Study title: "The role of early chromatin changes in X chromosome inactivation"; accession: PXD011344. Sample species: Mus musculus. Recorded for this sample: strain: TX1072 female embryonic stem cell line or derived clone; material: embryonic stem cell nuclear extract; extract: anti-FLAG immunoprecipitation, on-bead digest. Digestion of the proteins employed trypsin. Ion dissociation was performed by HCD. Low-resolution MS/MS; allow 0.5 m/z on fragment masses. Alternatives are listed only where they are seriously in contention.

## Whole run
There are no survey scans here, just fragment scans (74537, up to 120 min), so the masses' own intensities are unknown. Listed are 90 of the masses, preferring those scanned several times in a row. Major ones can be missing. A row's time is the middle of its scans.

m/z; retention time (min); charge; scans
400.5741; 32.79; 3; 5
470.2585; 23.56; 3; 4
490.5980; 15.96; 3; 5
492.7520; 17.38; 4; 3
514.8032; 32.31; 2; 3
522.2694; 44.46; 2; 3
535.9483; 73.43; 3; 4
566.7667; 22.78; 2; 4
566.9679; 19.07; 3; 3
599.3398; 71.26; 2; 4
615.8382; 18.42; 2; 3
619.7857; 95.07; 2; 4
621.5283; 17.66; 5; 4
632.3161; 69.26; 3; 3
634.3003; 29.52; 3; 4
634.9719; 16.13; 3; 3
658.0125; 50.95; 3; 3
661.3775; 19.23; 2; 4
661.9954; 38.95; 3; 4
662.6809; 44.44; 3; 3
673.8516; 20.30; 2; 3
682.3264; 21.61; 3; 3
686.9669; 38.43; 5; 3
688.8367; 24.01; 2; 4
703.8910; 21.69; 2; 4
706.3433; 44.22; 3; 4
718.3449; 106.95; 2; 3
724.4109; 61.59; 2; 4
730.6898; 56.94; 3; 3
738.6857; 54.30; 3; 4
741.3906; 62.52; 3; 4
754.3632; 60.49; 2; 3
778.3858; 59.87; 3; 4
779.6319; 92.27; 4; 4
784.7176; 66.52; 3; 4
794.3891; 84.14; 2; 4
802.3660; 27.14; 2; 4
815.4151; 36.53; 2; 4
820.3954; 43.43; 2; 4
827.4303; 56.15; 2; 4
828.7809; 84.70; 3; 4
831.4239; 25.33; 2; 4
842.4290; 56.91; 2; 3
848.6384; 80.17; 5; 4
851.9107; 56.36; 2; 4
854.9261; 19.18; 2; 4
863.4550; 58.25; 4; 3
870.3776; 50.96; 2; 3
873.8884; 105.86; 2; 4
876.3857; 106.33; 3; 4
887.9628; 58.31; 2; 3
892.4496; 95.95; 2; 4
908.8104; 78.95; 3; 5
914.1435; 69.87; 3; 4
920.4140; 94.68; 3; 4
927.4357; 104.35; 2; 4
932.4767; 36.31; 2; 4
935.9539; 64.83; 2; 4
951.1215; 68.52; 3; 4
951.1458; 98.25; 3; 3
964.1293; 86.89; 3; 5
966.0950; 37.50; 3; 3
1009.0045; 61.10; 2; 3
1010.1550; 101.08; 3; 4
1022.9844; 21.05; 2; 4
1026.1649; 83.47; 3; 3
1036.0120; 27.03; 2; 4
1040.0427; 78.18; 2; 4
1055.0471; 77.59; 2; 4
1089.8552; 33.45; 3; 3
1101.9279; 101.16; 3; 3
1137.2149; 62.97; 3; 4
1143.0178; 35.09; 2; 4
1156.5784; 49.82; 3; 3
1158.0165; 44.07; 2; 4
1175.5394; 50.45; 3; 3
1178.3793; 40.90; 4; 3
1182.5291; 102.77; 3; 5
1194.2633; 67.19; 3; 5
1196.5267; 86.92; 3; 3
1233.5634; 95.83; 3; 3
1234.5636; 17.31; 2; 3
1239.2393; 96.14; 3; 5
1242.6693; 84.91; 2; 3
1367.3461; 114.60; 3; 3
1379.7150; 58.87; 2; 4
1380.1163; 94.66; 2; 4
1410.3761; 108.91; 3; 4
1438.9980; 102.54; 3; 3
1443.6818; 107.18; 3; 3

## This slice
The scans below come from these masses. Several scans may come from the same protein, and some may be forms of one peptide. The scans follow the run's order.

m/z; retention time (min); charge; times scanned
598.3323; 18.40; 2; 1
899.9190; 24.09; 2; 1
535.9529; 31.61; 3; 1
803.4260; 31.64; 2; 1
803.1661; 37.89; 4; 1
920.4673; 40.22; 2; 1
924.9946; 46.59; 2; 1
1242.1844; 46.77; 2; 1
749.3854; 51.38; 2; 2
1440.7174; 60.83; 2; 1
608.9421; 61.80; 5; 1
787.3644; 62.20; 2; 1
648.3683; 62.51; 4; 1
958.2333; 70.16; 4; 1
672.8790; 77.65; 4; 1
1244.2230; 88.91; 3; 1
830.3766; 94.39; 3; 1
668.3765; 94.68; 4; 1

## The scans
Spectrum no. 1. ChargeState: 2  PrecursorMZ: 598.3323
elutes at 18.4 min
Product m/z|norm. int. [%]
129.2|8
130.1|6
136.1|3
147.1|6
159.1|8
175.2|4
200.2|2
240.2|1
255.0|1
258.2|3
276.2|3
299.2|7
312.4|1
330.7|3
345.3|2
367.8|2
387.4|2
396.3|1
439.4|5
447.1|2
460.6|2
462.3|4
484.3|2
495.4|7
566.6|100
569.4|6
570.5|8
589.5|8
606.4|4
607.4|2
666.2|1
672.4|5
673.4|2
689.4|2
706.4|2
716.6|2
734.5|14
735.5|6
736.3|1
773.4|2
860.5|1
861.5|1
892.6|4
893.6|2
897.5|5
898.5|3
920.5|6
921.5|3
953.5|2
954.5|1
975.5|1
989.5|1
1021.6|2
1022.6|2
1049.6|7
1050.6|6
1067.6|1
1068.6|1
Peak assignments: y1 at 147.1, y2 at 276.2, y3 at 462.3, y7 at 897.5, b3 at 299.2, b6 at 606.4, b7 at 734.5, b8 at 920.5, b9 at 1049.6, y1-H2O at 129.2, y2-H2O at 258.2, a8 at 892.6, a9 at 1021.6, precursor-H2O^2+ at 589.5, imm. W at 159.1, b6 isotope at 607.4, b7 isotope at 735.5, y7 isotope at 898.5, b8 isotope at 921.5, b9 isotope at 1050.6
Assignment: AARPPLQWEK
ID confidence: 0.99
Close rivals: none close
From: Pleckstrin homology domain-containing family G member 3 (Plekhg3, Q4VAC9)

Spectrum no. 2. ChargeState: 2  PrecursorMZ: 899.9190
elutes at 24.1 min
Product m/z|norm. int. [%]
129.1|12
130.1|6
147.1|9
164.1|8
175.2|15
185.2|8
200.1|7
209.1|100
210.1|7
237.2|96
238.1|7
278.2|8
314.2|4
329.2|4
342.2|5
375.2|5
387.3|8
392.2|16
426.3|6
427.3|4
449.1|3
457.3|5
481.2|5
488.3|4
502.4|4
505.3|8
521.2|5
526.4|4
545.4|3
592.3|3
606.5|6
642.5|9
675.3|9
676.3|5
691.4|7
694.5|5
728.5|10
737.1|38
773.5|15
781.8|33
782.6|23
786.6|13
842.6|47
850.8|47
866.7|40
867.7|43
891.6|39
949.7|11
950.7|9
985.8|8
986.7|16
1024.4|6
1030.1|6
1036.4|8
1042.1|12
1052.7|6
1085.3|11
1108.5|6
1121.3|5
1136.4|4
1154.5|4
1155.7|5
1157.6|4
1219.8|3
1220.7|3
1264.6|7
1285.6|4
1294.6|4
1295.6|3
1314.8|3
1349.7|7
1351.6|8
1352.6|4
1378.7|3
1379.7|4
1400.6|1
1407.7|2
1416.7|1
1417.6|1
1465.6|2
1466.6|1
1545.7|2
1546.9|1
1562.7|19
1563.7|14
Peak assignments: y1 at 147.1, y2 at 278.2, y3 at 392.2, y4 at 505.3, y5 at 691.4, y9 at 1036.4, y11 at 1264.6, y12 at 1351.6, y13 at 1465.6, y14 at 1562.7, y14^2+ at 781.8, b2 at 237.2, b11 at 1108.5, b12 at 1294.6, b13 at 1407.7, y1-H2O at 129.1, y3-NH3 at 375.2, y4-NH3 at 488.3, y14-NH3 at 1545.7, a2 at 209.1, a13 at 1379.7, b12 isotope at 1295.6, y12 isotope at 1352.6, y13 isotope at 1466.6, y14-NH3 isotope at 1546.9, y14 isotope at 1563.7
Assignment: HVPNSNNNSSGWLNMK
ID confidence: 0.99
Close rivals: none close
From: Pleckstrin homology domain-containing family G member 3 (Plekhg3, Q4VAC9)

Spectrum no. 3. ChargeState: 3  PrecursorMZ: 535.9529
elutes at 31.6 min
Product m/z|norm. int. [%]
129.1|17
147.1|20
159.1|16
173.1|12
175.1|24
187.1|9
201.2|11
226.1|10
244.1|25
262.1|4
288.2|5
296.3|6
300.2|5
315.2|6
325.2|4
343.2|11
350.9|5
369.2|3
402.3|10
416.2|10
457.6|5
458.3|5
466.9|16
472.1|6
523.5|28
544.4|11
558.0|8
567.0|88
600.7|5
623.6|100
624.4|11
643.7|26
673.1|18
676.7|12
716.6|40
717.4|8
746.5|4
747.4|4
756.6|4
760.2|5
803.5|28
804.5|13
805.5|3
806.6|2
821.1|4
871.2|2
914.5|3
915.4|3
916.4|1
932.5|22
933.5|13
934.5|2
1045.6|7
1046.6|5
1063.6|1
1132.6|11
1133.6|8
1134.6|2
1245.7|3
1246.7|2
Peak assignments: y4 at 416.2, y5 at 544.4, y7 at 746.5, y9 at 932.5, y9^2+ at 466.9, y10 at 1045.6, y10^2+ at 523.5, y11 at 1132.6, y11^2+ at 567.0, y12 at 1245.7, y12^2+ at 623.6, y13^2+ at 673.1, y15^2+ at 760.2, b3 at 262.1, y9-H2O at 914.5, y11-H2O^2+ at 558.0, b3-H2O at 244.1, b4-H2O at 343.2, a2 at 147.1, b2 or y1 at 175.1, y8^2+ or b8^2+ at 402.3, y14^2+ or b15^2+ at 716.6, y8 or b8 at 803.5, y9 isotope at 933.5, y10 isotope at 1046.6, y11 isotope at 1133.6, y12 isotope at 1246.7
Assignment: SSSVLSLEGSDKGLAR
ID confidence: 0.99
Close rivals: none close
From: Pleckstrin homology domain-containing family G member 3 (Plekhg3, Q4VAC9)

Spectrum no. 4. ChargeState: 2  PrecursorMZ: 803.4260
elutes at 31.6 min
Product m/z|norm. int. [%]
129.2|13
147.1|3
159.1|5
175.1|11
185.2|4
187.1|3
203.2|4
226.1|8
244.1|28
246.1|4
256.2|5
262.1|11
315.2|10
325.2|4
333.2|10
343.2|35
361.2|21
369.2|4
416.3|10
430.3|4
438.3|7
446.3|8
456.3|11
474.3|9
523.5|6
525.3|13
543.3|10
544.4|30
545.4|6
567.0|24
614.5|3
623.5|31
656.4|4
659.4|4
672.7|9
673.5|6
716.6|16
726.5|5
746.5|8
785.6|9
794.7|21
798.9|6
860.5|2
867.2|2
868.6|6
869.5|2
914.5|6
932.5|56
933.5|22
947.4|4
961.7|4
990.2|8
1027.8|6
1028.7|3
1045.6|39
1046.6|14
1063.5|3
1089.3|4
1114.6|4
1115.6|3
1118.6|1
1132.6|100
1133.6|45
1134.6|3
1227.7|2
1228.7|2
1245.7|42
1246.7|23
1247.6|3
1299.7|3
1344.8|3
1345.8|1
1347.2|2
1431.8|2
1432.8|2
Same neutral mass as scan 3, in a different charge state and at about the same time. Recurring here: scan 3's y7, y9, y10, y10^2+, y11, y11^2+, y12 and y12^2+.
Peak assignments: y2 at 246.1, y4 at 416.3, y5 at 544.4, y6 at 659.4, y7 at 746.5, y9 at 932.5, y10 at 1045.6, y10^2+ at 523.5, y11 at 1132.6, y11^2+ at 567.0, y12 at 1245.7, y12^2+ at 623.5, y13 at 1344.8, b3 at 262.1, b4 at 361.2, b5 at 474.3, b9 at 860.5, b10 at 947.4, b13 at 1247.6, y9-H2O at 914.5, y11-H2O at 1114.6, y12-H2O at 1227.7, b3-H2O at 244.1, b4-H2O at 343.2, b5-H2O at 456.3, b6-H2O at 543.3, b7-H2O at 656.4, a2 at 147.1, a4 at 333.2, a5 at 446.3, b2 or y1 at 175.1, y14^2+ or b15^2+ at 716.6, precursor-H2O^2+ at 794.7, y5 isotope at 545.4, y9 isotope at 933.5, y10 isotope at 1046.6, y11 isotope at 1133.6, y12 isotope at 1246.7, y13 isotope at 1345.8
Assignment: SSSVLSLEGSDKGLAR
ID confidence: 0.99
Close rivals: none close
From: Pleckstrin homology domain-containing family G member 3 (Plekhg3, Q4VAC9)

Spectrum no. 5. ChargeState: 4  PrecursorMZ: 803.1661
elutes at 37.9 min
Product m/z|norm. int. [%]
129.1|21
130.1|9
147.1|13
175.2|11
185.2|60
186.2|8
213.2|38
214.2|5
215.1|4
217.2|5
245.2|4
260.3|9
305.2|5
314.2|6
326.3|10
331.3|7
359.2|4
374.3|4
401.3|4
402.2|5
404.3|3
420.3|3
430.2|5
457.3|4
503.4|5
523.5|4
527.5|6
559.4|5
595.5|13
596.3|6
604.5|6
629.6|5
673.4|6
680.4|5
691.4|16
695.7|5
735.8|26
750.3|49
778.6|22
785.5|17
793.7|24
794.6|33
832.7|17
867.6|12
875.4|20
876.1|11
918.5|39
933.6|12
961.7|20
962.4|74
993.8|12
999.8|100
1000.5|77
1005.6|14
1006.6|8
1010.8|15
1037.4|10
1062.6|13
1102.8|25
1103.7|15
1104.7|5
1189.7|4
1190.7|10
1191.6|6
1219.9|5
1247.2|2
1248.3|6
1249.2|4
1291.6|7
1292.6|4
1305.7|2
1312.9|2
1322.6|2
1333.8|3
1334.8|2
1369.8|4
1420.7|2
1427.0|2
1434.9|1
Peak assignments: y1 at 147.1, y2 at 260.3, y3 at 331.3, y5 at 527.5, y10^2+ at 523.5, y22^3+ at 735.8, y24^2+ at 1219.9, y25^2+ at 1248.3, y25^3+ at 832.7, y26^3+ at 875.4, y27^3+ at 918.5, y29^3+ at 999.8, y30^3+ at 1037.4, b2 at 213.2, b3 at 326.3, b4 at 457.3, b9 at 1005.6, b9^2+ at 503.4, y1-H2O at 129.1, y3-NH3 at 314.2, a2 at 185.2, b11^2+ or y12^2+ at 595.5, y20^2+ or b19^2+ at 1010.8, b9 isotope at 1006.6
Assignment: VIIMEKGPHPSSTVGLEEDSGKESSSPVALK via the M+1 peak
ID confidence: 0.99
Close rivals: none close
From: Pleckstrin homology domain-containing family G member 3 (Plekhg3, Q4VAC9)

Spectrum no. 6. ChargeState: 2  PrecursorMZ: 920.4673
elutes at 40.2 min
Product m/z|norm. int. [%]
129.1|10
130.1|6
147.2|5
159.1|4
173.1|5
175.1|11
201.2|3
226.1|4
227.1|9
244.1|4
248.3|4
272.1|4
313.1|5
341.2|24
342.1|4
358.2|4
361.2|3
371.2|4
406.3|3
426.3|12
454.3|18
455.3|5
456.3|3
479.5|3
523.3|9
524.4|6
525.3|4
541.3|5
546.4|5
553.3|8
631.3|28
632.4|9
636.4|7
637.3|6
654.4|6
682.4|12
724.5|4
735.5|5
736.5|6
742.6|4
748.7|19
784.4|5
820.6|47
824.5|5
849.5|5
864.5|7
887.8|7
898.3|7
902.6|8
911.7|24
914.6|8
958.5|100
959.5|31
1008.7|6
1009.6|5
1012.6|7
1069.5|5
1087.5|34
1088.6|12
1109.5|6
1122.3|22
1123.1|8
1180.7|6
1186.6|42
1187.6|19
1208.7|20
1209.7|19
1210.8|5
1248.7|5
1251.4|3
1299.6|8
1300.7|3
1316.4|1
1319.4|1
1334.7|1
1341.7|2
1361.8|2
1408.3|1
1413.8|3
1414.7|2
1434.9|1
Peak assignments: y1 at 175.1, y3 at 361.2, y5 at 546.4, y9 at 958.5, y10 at 1087.5, y11 at 1186.6, y12 at 1299.6, y13 at 1413.8, y15^2+ at 820.6, b2 at 201.2, b5 at 541.3, b6 at 654.4, y2-H2O at 272.1, y10-H2O at 1069.5, b5-H2O at 523.3, b6-H2O at 636.4, b7-H2O at 735.5, b7-NH3 at 736.5, b8-H2O at 864.5, b13-NH3 at 1334.7, a2 at 173.1, precursor-H2O^2+ at 911.7, y9 isotope at 959.5, y10 isotope at 1088.6, y11 isotope at 1187.6, y12 isotope at 1300.7, y13 isotope at 1414.7
Assignment: SLPENIVEPPMSGKADR
ID confidence: 0.99
Close rivals: none close
From: Pleckstrin homology domain-containing family G member 3 (Plekhg3, Q4VAC9)

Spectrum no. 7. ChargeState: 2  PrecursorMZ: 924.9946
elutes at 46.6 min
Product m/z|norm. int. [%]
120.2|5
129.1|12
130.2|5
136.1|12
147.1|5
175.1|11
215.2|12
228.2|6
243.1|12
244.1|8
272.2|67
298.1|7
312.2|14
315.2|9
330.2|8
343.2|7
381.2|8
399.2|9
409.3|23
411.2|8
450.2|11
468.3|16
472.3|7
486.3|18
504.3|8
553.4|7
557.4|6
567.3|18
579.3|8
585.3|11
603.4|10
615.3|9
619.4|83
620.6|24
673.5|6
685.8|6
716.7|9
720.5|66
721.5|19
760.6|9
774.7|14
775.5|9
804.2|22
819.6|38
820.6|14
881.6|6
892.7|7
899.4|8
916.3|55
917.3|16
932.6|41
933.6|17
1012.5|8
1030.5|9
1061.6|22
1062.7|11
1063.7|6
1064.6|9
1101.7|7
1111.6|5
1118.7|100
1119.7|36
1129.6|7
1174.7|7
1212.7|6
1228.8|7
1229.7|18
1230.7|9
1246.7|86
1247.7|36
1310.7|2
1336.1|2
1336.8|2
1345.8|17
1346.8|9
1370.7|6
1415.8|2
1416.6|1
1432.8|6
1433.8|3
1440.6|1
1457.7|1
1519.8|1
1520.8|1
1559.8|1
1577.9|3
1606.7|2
Peak assignments: y1 at 175.1, y2 at 272.2, y3 at 409.3, y5 at 619.4, y6 at 720.5, y7 at 819.6, y8 at 932.6, y9 at 1061.6, y10 at 1118.7, y11 at 1246.7, y12 at 1345.8, y12^2+ at 673.5, y13 at 1432.8, y14^2+ at 760.6, y15^2+ at 804.2, b2 at 243.1, b3 at 330.2, b6 at 603.4, b10 at 1030.5, b11 at 1129.6, b15 at 1577.9, y11-H2O at 1228.8, y11-NH3 at 1229.7, b3-H2O at 312.2, b4-H2O at 399.2, b5-H2O at 486.3, b6-H2O at 585.3, b9-H2O at 899.4, b10-H2O at 1012.5, b11-H2O at 1111.6, b12-H2O at 1212.7, b13-NH3 at 1310.7, b15-H2O at 1559.8, a2 at 215.2, precursor-H2O^2+ at 916.3, y5 isotope at 620.6, y6 isotope at 721.5, y7 isotope at 820.6, y8 isotope at 933.6, y9 isotope at 1062.7, y10 isotope at 1119.7, y11 isotope at 1247.7, y12 isotope at 1346.8, y13 isotope at 1433.8
Assignment: ELSSSVQGELVTPLHPR
ID confidence: 0.99
Close rivals: none close
From: Pleckstrin homology domain-containing family G member 3 (Plekhg3, Q4VAC9)

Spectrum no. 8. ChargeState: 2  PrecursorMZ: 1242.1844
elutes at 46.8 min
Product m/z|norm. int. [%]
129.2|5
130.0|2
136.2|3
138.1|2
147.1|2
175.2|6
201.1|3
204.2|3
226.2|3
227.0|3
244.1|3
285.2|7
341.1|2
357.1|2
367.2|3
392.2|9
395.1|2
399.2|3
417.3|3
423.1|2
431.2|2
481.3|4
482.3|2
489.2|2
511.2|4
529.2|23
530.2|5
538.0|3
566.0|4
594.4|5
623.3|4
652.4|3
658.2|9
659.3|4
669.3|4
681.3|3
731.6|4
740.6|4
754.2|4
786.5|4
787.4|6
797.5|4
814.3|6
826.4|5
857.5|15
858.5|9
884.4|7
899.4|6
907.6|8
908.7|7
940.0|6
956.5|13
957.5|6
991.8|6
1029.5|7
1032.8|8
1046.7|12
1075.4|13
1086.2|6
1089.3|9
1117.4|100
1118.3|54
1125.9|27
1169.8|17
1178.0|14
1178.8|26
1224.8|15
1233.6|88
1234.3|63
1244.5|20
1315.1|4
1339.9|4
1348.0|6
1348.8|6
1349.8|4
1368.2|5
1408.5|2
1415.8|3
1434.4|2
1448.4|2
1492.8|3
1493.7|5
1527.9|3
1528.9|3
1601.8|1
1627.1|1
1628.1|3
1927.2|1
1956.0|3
Peak assignments: y1 at 147.1, y4 at 392.2, y5 at 529.2, y6 at 658.2, y7 at 786.5, y8 at 857.5, y9 at 956.5, b2 at 285.2, b4 at 481.3, b5 at 594.4, b6 at 681.3, b8 at 907.6, b13 at 1527.9, b14 at 1627.1, b18^2+ at 1046.7, b19^2+ at 1075.4, b20^2+ at 1125.9, y5-H2O at 511.2, a17 at 1927.2, precursor-H2O^2+ at 1233.6, imm. Y at 136.2, y5 isotope at 530.2, y6 isotope at 659.3, y8 isotope at 858.5, y9 isotope at 957.5, b13 isotope at 1528.9
Assignment: RKPVLSLLSYEQLVAQEHGTSK
ID confidence: 0.99
Close rivals: none close
From: Pleckstrin homology domain-containing family G member 3 (Plekhg3, Q4VAC9)

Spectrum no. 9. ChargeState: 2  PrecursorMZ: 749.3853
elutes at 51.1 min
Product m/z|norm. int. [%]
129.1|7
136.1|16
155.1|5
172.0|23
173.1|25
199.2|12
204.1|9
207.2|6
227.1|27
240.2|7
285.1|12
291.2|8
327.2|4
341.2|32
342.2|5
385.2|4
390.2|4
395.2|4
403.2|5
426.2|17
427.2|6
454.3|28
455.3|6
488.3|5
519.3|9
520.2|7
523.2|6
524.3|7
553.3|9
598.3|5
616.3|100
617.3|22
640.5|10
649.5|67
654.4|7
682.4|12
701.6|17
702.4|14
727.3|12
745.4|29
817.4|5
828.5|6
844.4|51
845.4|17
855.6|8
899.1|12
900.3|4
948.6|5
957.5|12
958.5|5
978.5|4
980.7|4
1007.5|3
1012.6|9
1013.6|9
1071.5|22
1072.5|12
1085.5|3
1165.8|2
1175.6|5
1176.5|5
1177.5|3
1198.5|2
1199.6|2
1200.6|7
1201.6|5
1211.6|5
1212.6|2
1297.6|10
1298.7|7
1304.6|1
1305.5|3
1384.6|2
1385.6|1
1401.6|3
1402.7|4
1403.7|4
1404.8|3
Compared with scan 6, the neutral mass is about 342.16 Da lighter. Shared peaks include that scan's b6. Shifted by that mass: scan 6's y5 to 204.1 (y2 here), y9 to 616.3 (y6 here), y10 to 745.4 (y7 here), y11 to 844.4 (y8 here), y12 to 957.5 (y9 here).
Peak assignments: y2 at 204.1, y3 at 291.2, y5 at 519.3, y6 at 616.3, y7 at 745.4, y8 at 844.4, y9 at 957.5, y10 at 1071.5, y11 at 1200.6, y12 at 1297.6, y12^2+ at 649.5, b4 at 427.2, b6 at 654.4, y1-H2O at 129.1, y6-H2O at 598.3, y7-H2O at 727.3, y12-H2O^2+ at 640.5, b5-H2O at 523.2, b5-NH3 at 524.3, a2 at 173.1, y6 isotope at 617.3, y8 isotope at 845.4, y9 isotope at 958.5, y10 isotope at 1072.5, y11 isotope at 1201.6, y12 isotope at 1298.7
Assignment: SLPENIVEPPMSGK
ID confidence: 0.99
Close rivals: none close
From: Pleckstrin homology domain-containing family G member 3 (Plekhg3, Q4VAC9)

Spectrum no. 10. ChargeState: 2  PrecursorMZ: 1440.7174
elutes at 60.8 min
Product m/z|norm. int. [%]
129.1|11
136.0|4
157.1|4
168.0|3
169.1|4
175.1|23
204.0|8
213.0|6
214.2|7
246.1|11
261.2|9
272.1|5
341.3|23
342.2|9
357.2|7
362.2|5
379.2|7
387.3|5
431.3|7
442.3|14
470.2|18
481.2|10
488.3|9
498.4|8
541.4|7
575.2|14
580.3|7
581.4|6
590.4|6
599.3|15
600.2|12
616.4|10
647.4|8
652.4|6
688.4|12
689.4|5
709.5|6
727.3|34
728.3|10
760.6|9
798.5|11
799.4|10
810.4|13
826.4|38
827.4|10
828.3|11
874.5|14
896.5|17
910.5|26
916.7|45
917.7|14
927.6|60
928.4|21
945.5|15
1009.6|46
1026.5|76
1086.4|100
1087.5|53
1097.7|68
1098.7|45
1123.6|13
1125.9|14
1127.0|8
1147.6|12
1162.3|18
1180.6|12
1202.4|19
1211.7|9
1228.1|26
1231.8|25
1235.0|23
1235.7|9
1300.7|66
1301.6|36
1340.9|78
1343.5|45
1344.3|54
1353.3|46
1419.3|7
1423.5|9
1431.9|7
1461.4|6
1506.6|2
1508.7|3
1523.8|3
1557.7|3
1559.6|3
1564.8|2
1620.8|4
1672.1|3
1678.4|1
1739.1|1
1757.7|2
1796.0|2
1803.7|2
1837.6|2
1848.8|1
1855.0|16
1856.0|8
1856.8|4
Peak assignments: y1 at 175.1, y2 at 246.1, y4 at 431.3, y5 at 488.3, y6 at 575.2, y7 at 688.4, y9 at 874.5, y10 at 945.5, y13 at 1300.7, y16 at 1557.7, y19 at 1855.0, y24^2+ at 1235.0, y26^2+ at 1340.9, b5 at 541.4, b8 at 927.6, b9 at 1026.5, b10 at 1123.6, y1-H2O at 157.1, y3-NH3 at 357.2, y5-H2O at 470.2, b6-H2O at 652.4, b8-NH3 at 910.5, b9-NH3 at 1009.6, precursor-H2O^2+ at 1431.9, y7 isotope at 689.4, b8 isotope at 928.4, y13 isotope at 1301.6, y19 isotope at 1856.0
Assignment: VTPDQEEQVPSISGLPEEAGELSGGKAR
ID confidence: 0.99
Close rivals: none close
From: Pleckstrin homology domain-containing family G member 3 (Plekhg3, Q4VAC9)

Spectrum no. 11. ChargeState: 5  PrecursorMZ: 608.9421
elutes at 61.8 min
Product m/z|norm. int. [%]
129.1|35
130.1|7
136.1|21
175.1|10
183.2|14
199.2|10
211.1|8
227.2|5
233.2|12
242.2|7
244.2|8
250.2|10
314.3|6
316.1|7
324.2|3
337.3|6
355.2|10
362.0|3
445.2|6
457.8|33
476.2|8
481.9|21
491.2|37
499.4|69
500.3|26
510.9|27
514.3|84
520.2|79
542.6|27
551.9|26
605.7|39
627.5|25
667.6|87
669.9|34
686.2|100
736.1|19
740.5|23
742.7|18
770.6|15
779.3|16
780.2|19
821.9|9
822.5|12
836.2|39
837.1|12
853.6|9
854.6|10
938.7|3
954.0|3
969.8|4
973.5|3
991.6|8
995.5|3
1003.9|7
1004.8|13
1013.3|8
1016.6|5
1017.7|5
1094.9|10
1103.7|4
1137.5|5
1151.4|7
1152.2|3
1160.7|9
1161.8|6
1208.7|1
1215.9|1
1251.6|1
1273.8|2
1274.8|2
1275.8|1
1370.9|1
Peak assignments: y1 at 175.1, y4 at 499.4, y4^2+ at 250.2, y5 at 627.5, y5^2+ at 314.3, y6 at 740.5, y7 at 853.6, y8 at 1016.6, y9 at 1103.7, y10 at 1160.7, y11 at 1273.8, y12 at 1370.9, y12^2+ at 686.2, y12^3+ at 457.8, y13^2+ at 742.7, y15^2+ at 854.6, b10^2+ at 667.6, b11^2+ at 736.1, b12^2+ at 779.3, b12^3+ at 520.2, b13^2+ at 836.2, b16^2+ at 969.8, b17^2+ at 1013.3, b18^2+ at 1094.9, b12-H2O^2+ at 770.6, a6 at 822.5, precursor-H2O^5+ at 605.7, imm. Y at 136.1, y4 isotope at 500.3, y10 isotope at 1161.8, y11 isotope at 1274.8
Assignment: FFRDRQELLQHSLPLGSYLLKPVQR
ID confidence: 0.99
Close rivals: none close
From: Pleckstrin homology domain-containing family G member 3 (Plekhg3, Q4VAC9)

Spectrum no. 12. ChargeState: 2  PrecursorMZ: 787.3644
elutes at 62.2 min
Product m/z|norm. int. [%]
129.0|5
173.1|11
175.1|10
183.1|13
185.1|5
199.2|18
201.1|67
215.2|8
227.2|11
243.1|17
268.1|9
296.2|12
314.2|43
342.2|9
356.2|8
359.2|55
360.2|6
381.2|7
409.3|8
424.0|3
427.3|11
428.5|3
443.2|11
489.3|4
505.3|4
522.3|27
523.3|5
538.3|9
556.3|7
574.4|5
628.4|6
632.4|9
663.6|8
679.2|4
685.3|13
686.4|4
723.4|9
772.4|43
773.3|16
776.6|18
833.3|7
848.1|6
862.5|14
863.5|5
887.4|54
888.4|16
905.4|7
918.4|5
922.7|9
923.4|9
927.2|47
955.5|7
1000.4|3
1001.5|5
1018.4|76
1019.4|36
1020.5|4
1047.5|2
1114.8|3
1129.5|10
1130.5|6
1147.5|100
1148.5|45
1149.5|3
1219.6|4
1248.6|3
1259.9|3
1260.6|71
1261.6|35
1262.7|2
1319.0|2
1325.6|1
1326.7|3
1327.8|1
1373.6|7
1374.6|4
Peak assignments: y1 at 175.1, y3 at 359.2, y4 at 522.3, y5 at 685.3, y6 at 772.4, y7 at 887.4, y8 at 1018.4, y9 at 1147.5, y9^2+ at 574.4, y10 at 1260.6, y11 at 1373.6, b2 at 201.1, b3 at 314.2, b4 at 427.3, b5 at 556.3, y3-NH3 at 342.2, y4-NH3 at 505.3, y8-H2O at 1000.4, y8-NH3 at 1001.5, y9-H2O at 1129.5, b2-H2O at 183.1, b3-H2O at 296.2, b4-H2O at 409.3, b5-H2O at 538.3, a2 at 173.1, y3 isotope at 360.2, b4 isotope at 428.5, y4 isotope at 523.3, y5 isotope at 686.4, y6 isotope at 773.3, y7 isotope at 888.4, y8 isotope at 1019.4, y9 isotope at 1148.5, y10 isotope at 1261.6, y11 isotope at 1374.6
Assignment: EAILEMDSYYPSR
ID confidence: 0.99
Close rivals: none close
From: Pleckstrin homology domain-containing family G member 3 (Plekhg3, Q4VAC9)

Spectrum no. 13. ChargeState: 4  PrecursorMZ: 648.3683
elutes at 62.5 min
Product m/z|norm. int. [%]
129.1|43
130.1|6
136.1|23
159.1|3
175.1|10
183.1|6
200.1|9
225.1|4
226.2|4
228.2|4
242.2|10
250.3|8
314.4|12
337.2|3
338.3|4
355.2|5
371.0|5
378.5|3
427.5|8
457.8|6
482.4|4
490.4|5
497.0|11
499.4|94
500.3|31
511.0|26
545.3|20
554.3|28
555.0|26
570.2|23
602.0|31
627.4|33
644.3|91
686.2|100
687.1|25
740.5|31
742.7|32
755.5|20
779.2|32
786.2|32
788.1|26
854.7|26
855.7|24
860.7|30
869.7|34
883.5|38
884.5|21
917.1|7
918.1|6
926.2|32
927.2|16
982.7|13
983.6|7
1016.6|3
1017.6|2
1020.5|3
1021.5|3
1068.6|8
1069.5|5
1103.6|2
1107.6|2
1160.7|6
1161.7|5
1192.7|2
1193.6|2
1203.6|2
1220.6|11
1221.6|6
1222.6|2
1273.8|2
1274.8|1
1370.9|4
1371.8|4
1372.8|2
Against scan 11, the neutral mass is about 450.23 Da lighter. The peaks in common include that scan's y9, y10, y11, y12, y12^2+, y12^3+, y13^2+ and y15^2+. Moved by the same mass, divided by the ion's charge: scan 11's b11^2+ to 511.0 (b8^2+ here), b12^2+ to 554.3 (b9^2+ here), b17^2+ to 788.1 (b14^2+ here), b18^2+ to 869.7 (b15^2+ here).
Peak assignments: y1 at 175.1, y4 at 499.4, y4^2+ at 250.3, y5 at 627.4, y5^2+ at 314.4, y6 at 740.5, y6^2+ at 371.0, y7^2+ at 427.5, y8 at 1016.6, y9 at 1103.6, y10 at 1160.7, y11 at 1273.8, y12 at 1370.9, y12^2+ at 686.2, y12^3+ at 457.8, y13^2+ at 742.7, y14^2+ at 786.2, y15^2+ at 854.7, y15^3+ at 570.2, b6 at 755.5, b6^2+ at 378.5, b7 at 883.5, b8 at 1020.5, b8^2+ at 511.0, b9 at 1107.6, b9^2+ at 554.3, b10 at 1220.6, b13^3+ at 497.0, b14^2+ at 788.1, b15^2+ at 869.7, b16^2+ at 926.2, b17^2+ at 982.7, y4-NH3 at 482.4, b14-H2O^2+ at 779.2, b15-H2O^2+ at 860.7, b16-H2O^2+ at 917.1, imm. Y at 136.1, y4 isotope at 500.3, b7 isotope at 884.5, y8 isotope at 1017.6, b8 isotope at 1021.5, y10 isotope at 1161.7, b10 isotope at 1221.6, y11 isotope at 1274.8, y12 isotope at 1371.8
Assignment: DRQELLQHSLPLGSYLLKPVQR
ID confidence: 0.99
Close rivals: none close
From: Pleckstrin homology domain-containing family G member 3 (Plekhg3, Q4VAC9)

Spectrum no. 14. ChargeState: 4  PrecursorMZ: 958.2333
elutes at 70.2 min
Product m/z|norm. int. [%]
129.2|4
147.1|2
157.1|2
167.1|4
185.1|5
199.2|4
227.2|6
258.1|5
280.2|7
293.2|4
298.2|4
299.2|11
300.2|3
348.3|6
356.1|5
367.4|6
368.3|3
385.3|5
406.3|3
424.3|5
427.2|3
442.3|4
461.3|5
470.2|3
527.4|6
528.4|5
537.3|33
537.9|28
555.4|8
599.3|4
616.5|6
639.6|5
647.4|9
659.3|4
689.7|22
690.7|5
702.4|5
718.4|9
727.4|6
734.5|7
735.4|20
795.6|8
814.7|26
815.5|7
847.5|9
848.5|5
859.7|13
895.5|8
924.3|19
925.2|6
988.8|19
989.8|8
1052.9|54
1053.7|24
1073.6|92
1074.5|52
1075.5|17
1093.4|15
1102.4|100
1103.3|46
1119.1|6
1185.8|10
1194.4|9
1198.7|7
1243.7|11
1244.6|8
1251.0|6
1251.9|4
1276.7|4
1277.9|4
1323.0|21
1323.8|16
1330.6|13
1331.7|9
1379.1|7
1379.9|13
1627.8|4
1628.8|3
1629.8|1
Against scan 1, this peptide measures about 2634.25 Da heavier. The peaks in common include that scan's b3, b7 and y1.
Peak assignments: y1 at 147.1, y4 at 348.3, y5 at 461.3, y7 at 647.4, y8 at 718.4, y9 at 847.5, y9^2+ at 424.3, y11 at 1073.6, y11^2+ at 537.3, y13 at 1243.7, y14 at 1330.6, y17 at 1627.8, y17^2+ at 814.7, b3 at 299.2, b7 at 734.5, b11 at 1276.7, b12^2+ at 689.7, b14^2+ at 795.6, b15^2+ at 859.7, b16^2+ at 924.3, b17^2+ at 988.8, b18^2+ at 1052.9, b19^2+ at 1102.4, b19^3+ at 735.4, b21^2+ at 1194.4, b24^2+ at 1323.0, y1-H2O at 129.2, b19-H2O^2+ at 1093.4, y9 isotope at 848.5, y11 isotope at 1074.5, y13 isotope at 1244.6, y14 isotope at 1331.7, y17 isotope at 1628.8
Assignment: AARPPLQWEKVTPDQEEQVPSISGLPEEAGELSGGK
ID confidence: 0.99
Close rivals: none close
From: Pleckstrin homology domain-containing family G member 3 (Plekhg3, Q4VAC9)

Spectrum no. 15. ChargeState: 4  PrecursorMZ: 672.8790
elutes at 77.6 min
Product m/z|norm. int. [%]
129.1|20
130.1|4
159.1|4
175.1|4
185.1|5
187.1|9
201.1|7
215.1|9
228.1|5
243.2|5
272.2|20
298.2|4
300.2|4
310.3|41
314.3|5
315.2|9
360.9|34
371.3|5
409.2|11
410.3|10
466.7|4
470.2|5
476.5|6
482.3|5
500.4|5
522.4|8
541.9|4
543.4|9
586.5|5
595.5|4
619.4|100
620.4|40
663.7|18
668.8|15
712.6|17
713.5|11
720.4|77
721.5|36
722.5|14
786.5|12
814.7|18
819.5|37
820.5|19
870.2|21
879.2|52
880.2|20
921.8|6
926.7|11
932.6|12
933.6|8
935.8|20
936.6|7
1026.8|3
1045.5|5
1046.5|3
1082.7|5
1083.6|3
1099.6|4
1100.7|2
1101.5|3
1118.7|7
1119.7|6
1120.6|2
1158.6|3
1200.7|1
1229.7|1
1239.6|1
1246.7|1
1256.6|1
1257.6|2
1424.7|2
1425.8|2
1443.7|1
Compared with scan 7, this peptide measures about 839.51 Da heavier. The peaks in common include scan 7's y2, y3, y5, y6, y7, y8, y10 and y11.
Peak assignments: y1 at 175.1, y2 at 272.2, y3 at 409.2, y4 at 522.4, y5 at 619.4, y5^2+ at 310.3, y6 at 720.4, y6^2+ at 360.9, y7 at 819.5, y8 at 932.6, y8^2+ at 466.7, y10 at 1118.7, y11 at 1246.7, b2 at 243.2, b3 at 371.3, b4 at 500.4, b9 at 1082.7, b9^2+ at 541.9, b15^2+ at 814.7, b15^3+ at 543.4, b16^2+ at 879.2, b17^2+ at 935.8, b23^2+ at 1257.6, y10-NH3 at 1101.5, b4-H2O at 482.3, b13-NH3 at 1425.8, b16-H2O^2+ at 870.2, b17-H2O^2+ at 926.7, a2 at 215.1, y5 isotope at 620.4, y6 isotope at 721.5, y7 isotope at 820.5, y8 isotope at 933.6, b9 isotope at 1083.6, y10 isotope at 1119.7
Assignment: ELKELVKELSSSVQGELVTPLHPR
ID confidence: 0.99
Close rivals: none close
From: Pleckstrin homology domain-containing family G member 3 (Plekhg3, Q4VAC9)

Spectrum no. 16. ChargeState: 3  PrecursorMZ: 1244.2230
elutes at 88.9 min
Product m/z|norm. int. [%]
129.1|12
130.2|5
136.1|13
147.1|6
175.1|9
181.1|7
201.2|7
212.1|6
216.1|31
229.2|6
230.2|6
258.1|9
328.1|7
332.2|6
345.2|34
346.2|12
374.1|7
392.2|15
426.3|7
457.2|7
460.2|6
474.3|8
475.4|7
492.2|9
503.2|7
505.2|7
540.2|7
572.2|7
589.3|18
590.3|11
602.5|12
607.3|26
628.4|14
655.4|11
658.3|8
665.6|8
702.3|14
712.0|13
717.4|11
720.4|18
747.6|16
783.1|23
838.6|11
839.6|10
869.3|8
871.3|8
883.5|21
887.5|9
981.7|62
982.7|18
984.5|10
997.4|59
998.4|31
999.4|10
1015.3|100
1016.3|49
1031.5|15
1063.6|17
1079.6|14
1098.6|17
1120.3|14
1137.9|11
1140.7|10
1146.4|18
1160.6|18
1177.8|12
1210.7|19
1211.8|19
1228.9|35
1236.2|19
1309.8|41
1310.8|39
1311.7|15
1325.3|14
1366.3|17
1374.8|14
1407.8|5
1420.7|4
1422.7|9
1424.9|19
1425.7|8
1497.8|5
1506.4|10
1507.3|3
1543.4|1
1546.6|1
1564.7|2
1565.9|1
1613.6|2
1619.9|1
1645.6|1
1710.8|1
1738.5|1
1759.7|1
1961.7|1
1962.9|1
Peak assignments: y1 at 147.1, y4 at 474.3, y5 at 602.5, y6 at 717.4, y9 at 1079.6, y9^2+ at 540.2, y12 at 1422.7, y12^2+ at 712.0, y13^2+ at 747.6, y14 at 1564.7, y14^2+ at 783.1, y18^2+ at 981.7, y20^2+ at 1120.3, y22^2+ at 1228.9, y25^2+ at 1424.9, y26^2+ at 1506.4, b2 at 216.1, b3 at 345.2, b4 at 492.2, b5 at 607.3, b6 at 720.4, b7 at 883.5, b8 at 984.5, b21^2+ at 1211.8, y1-H2O at 129.1, y2-NH3 at 201.2, b3-NH3 at 328.1, b5-H2O at 589.3, b6-H2O at 702.3, y11 or y23^2+ at 1309.8, imm. Y at 136.1, y14 isotope at 1565.9
Assignment: SQEFDIYTQYCNNYPNSVAALTECMQDKQQAK
ID confidence: 0.99
Close rivals: none close
From: Pleckstrin homology domain-containing family G member 3 (Plekhg3, Q4VAC9)

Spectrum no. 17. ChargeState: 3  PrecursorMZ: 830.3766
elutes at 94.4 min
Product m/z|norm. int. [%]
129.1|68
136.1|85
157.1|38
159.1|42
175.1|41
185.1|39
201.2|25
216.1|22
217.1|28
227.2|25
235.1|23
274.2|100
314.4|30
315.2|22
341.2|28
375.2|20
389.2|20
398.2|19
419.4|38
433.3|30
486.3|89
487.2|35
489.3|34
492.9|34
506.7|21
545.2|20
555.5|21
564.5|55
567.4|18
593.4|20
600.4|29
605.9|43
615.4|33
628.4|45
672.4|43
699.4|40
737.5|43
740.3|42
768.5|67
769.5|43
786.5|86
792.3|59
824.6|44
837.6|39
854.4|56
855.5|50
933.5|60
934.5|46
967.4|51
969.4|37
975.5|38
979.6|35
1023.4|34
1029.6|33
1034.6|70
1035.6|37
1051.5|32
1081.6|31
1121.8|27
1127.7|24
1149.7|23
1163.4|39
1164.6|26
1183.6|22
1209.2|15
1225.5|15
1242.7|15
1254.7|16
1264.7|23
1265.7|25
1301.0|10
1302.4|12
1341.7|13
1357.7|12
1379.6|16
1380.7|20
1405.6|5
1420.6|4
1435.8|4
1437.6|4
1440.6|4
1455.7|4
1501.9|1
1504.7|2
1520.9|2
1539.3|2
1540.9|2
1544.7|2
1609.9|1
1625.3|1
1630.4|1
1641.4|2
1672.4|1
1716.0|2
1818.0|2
Peak assignments: y2 at 274.2, y3 at 389.2, y4 at 486.3, y5 at 672.4, y6 at 786.5, y7 at 933.5, y8 at 1034.6, y10 at 1264.7, y11 at 1379.6, b5 at 489.3, b7 at 699.4, b11 at 1225.5, b13 at 1455.7, b7-H2O^2+ at 341.2, b8-H3PO4 at 768.5, b9-H3PO4^2+ at 433.3, b10-H3PO4^2+ at 506.7, b11-H3PO4^2+ at 564.5, b13-H3PO4 at 1357.7, b13-H2O at 1437.6, y1-H2O or b2-H2O at 157.1, y1 or b2 at 175.1, precursor-H2O^3+ at 824.6, imm. W at 159.1, y4 isotope at 487.2, b8-H3PO4 isotope at 769.5, y8 isotope at 1035.6
Assignment: SSARSPLS[Phospho]PFDTETFNWPDVR
ID confidence: 0.85
Close rivals: S[Phospho]SARSPLSPFDTETFNWPDVR - 0.05
Localization is not certain.
From: Pleckstrin homology domain-containing family G member 3 (Plekhg3, Q4VAC9)

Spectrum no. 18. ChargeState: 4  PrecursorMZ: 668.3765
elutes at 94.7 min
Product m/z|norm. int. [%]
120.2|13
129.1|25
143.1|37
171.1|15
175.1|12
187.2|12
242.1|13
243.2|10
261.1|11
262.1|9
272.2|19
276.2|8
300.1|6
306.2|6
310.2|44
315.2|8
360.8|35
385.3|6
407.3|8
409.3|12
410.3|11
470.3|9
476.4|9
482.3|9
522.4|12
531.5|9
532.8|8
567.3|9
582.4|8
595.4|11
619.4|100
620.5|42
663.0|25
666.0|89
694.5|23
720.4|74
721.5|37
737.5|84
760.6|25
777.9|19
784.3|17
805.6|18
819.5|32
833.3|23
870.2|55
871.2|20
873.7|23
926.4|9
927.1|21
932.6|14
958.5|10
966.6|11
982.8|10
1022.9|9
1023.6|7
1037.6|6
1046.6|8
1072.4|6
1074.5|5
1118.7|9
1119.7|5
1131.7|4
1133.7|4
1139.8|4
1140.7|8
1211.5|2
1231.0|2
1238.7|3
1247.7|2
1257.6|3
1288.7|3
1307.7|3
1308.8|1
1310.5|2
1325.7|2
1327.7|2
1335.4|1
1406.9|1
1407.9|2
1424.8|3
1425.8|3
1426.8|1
Peak assignments: y1 at 175.1, y2 at 272.2, y3 at 409.3, y4 at 522.4, y5 at 619.4, y5^2+ at 310.2, y6 at 720.4, y6^2+ at 360.8, y7 at 819.5, y8 at 932.6, y10 at 1118.7, y14^2+ at 760.6, b4 at 482.3, b5 at 595.4, b6 at 694.5, b8^2+ at 476.4, b9^2+ at 532.8, b11 at 1238.7, b12 at 1325.7, b13 at 1424.8, b15^2+ at 805.6, b16^2+ at 870.2, b17^2+ at 926.4, b21^2+ at 1131.7, b9-H2O at 1046.6, b10-H2O at 1133.7, b12-H2O at 1307.7, y9^2+ or b15-H2O^3+ at 531.5, y5 isotope at 620.5, y6 isotope at 721.5, y10 isotope at 1119.7, b13 isotope at 1425.8
Assignment: ELKE[Dehydrated]LVKELSSSVQGELVTPLHPR
ID confidence: 0.45
Close rivals: ELKELVKE[Dehydrated]LSSSVQGELVTPLHPR - 0.35; E[Dehydrated]LKELVKELSSSVQGELVTPLHPR - 0.05
Localization is not certain.
From: Pleckstrin homology domain-containing family G member 3 (Plekhg3, Q4VAC9)

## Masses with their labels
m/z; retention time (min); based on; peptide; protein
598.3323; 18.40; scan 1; AARPPLQWEK; Plekhg3
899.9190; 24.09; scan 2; HVPNSNNNSSGWLNMK; Plekhg3
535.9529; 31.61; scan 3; SSSVLSLEGSDKGLAR; Plekhg3
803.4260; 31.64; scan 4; SSSVLSLEGSDKGLAR; Plekhg3
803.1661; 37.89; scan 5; VIIMEKGPHPSSTVGLEEDSGKESSSPVALK via the M+1 peak; Plekhg3
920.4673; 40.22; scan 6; SLPENIVEPPMSGKADR; Plekhg3
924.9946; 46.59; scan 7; ELSSSVQGELVTPLHPR; Plekhg3
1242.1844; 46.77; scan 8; RKPVLSLLSYEQLVAQEHGTSK; Plekhg3
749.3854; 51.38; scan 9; SLPENIVEPPMSGK; Plekhg3
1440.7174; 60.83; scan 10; VTPDQEEQVPSISGLPEEAGELSGGKAR; Plekhg3
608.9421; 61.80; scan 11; FFRDRQELLQHSLPLGSYLLKPVQR; Plekhg3
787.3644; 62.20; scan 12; EAILEMDSYYPSR; Plekhg3
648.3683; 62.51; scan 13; DRQELLQHSLPLGSYLLKPVQR; Plekhg3
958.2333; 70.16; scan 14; AARPPLQWEKVTPDQEEQVPSISGLPEEAGELSGGK; Plekhg3
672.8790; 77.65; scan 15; ELKELVKELSSSVQGELVTPLHPR; Plekhg3
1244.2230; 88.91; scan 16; SQEFDIYTQYCNNYPNSVAALTECMQDKQQAK; Plekhg3
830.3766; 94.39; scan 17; SSARSPLS[Phospho]PFDTETFNWPDVR (site uncertain); Plekhg3
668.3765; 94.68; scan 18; ELKE[Dehydrated]LVKELSSSVQGELVTPLHPR (site uncertain); Plekhg3

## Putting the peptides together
- Scans 1, 2, 3, 4, 5, 6, 7, 8, 9, 10, 11, 12, 13, 14, 15, 16, 17 and 18: 16 peptides of Pleckstrin homology domain-containing family G member 3 (Plekhg3, Q4VAC9). These scans cover residues 57-72, 174-230, 407-419, 757-772, 1003-1026, 1062-1121, 1151-1171, 1201-1217 and 1266-1296 of its 1341 residues.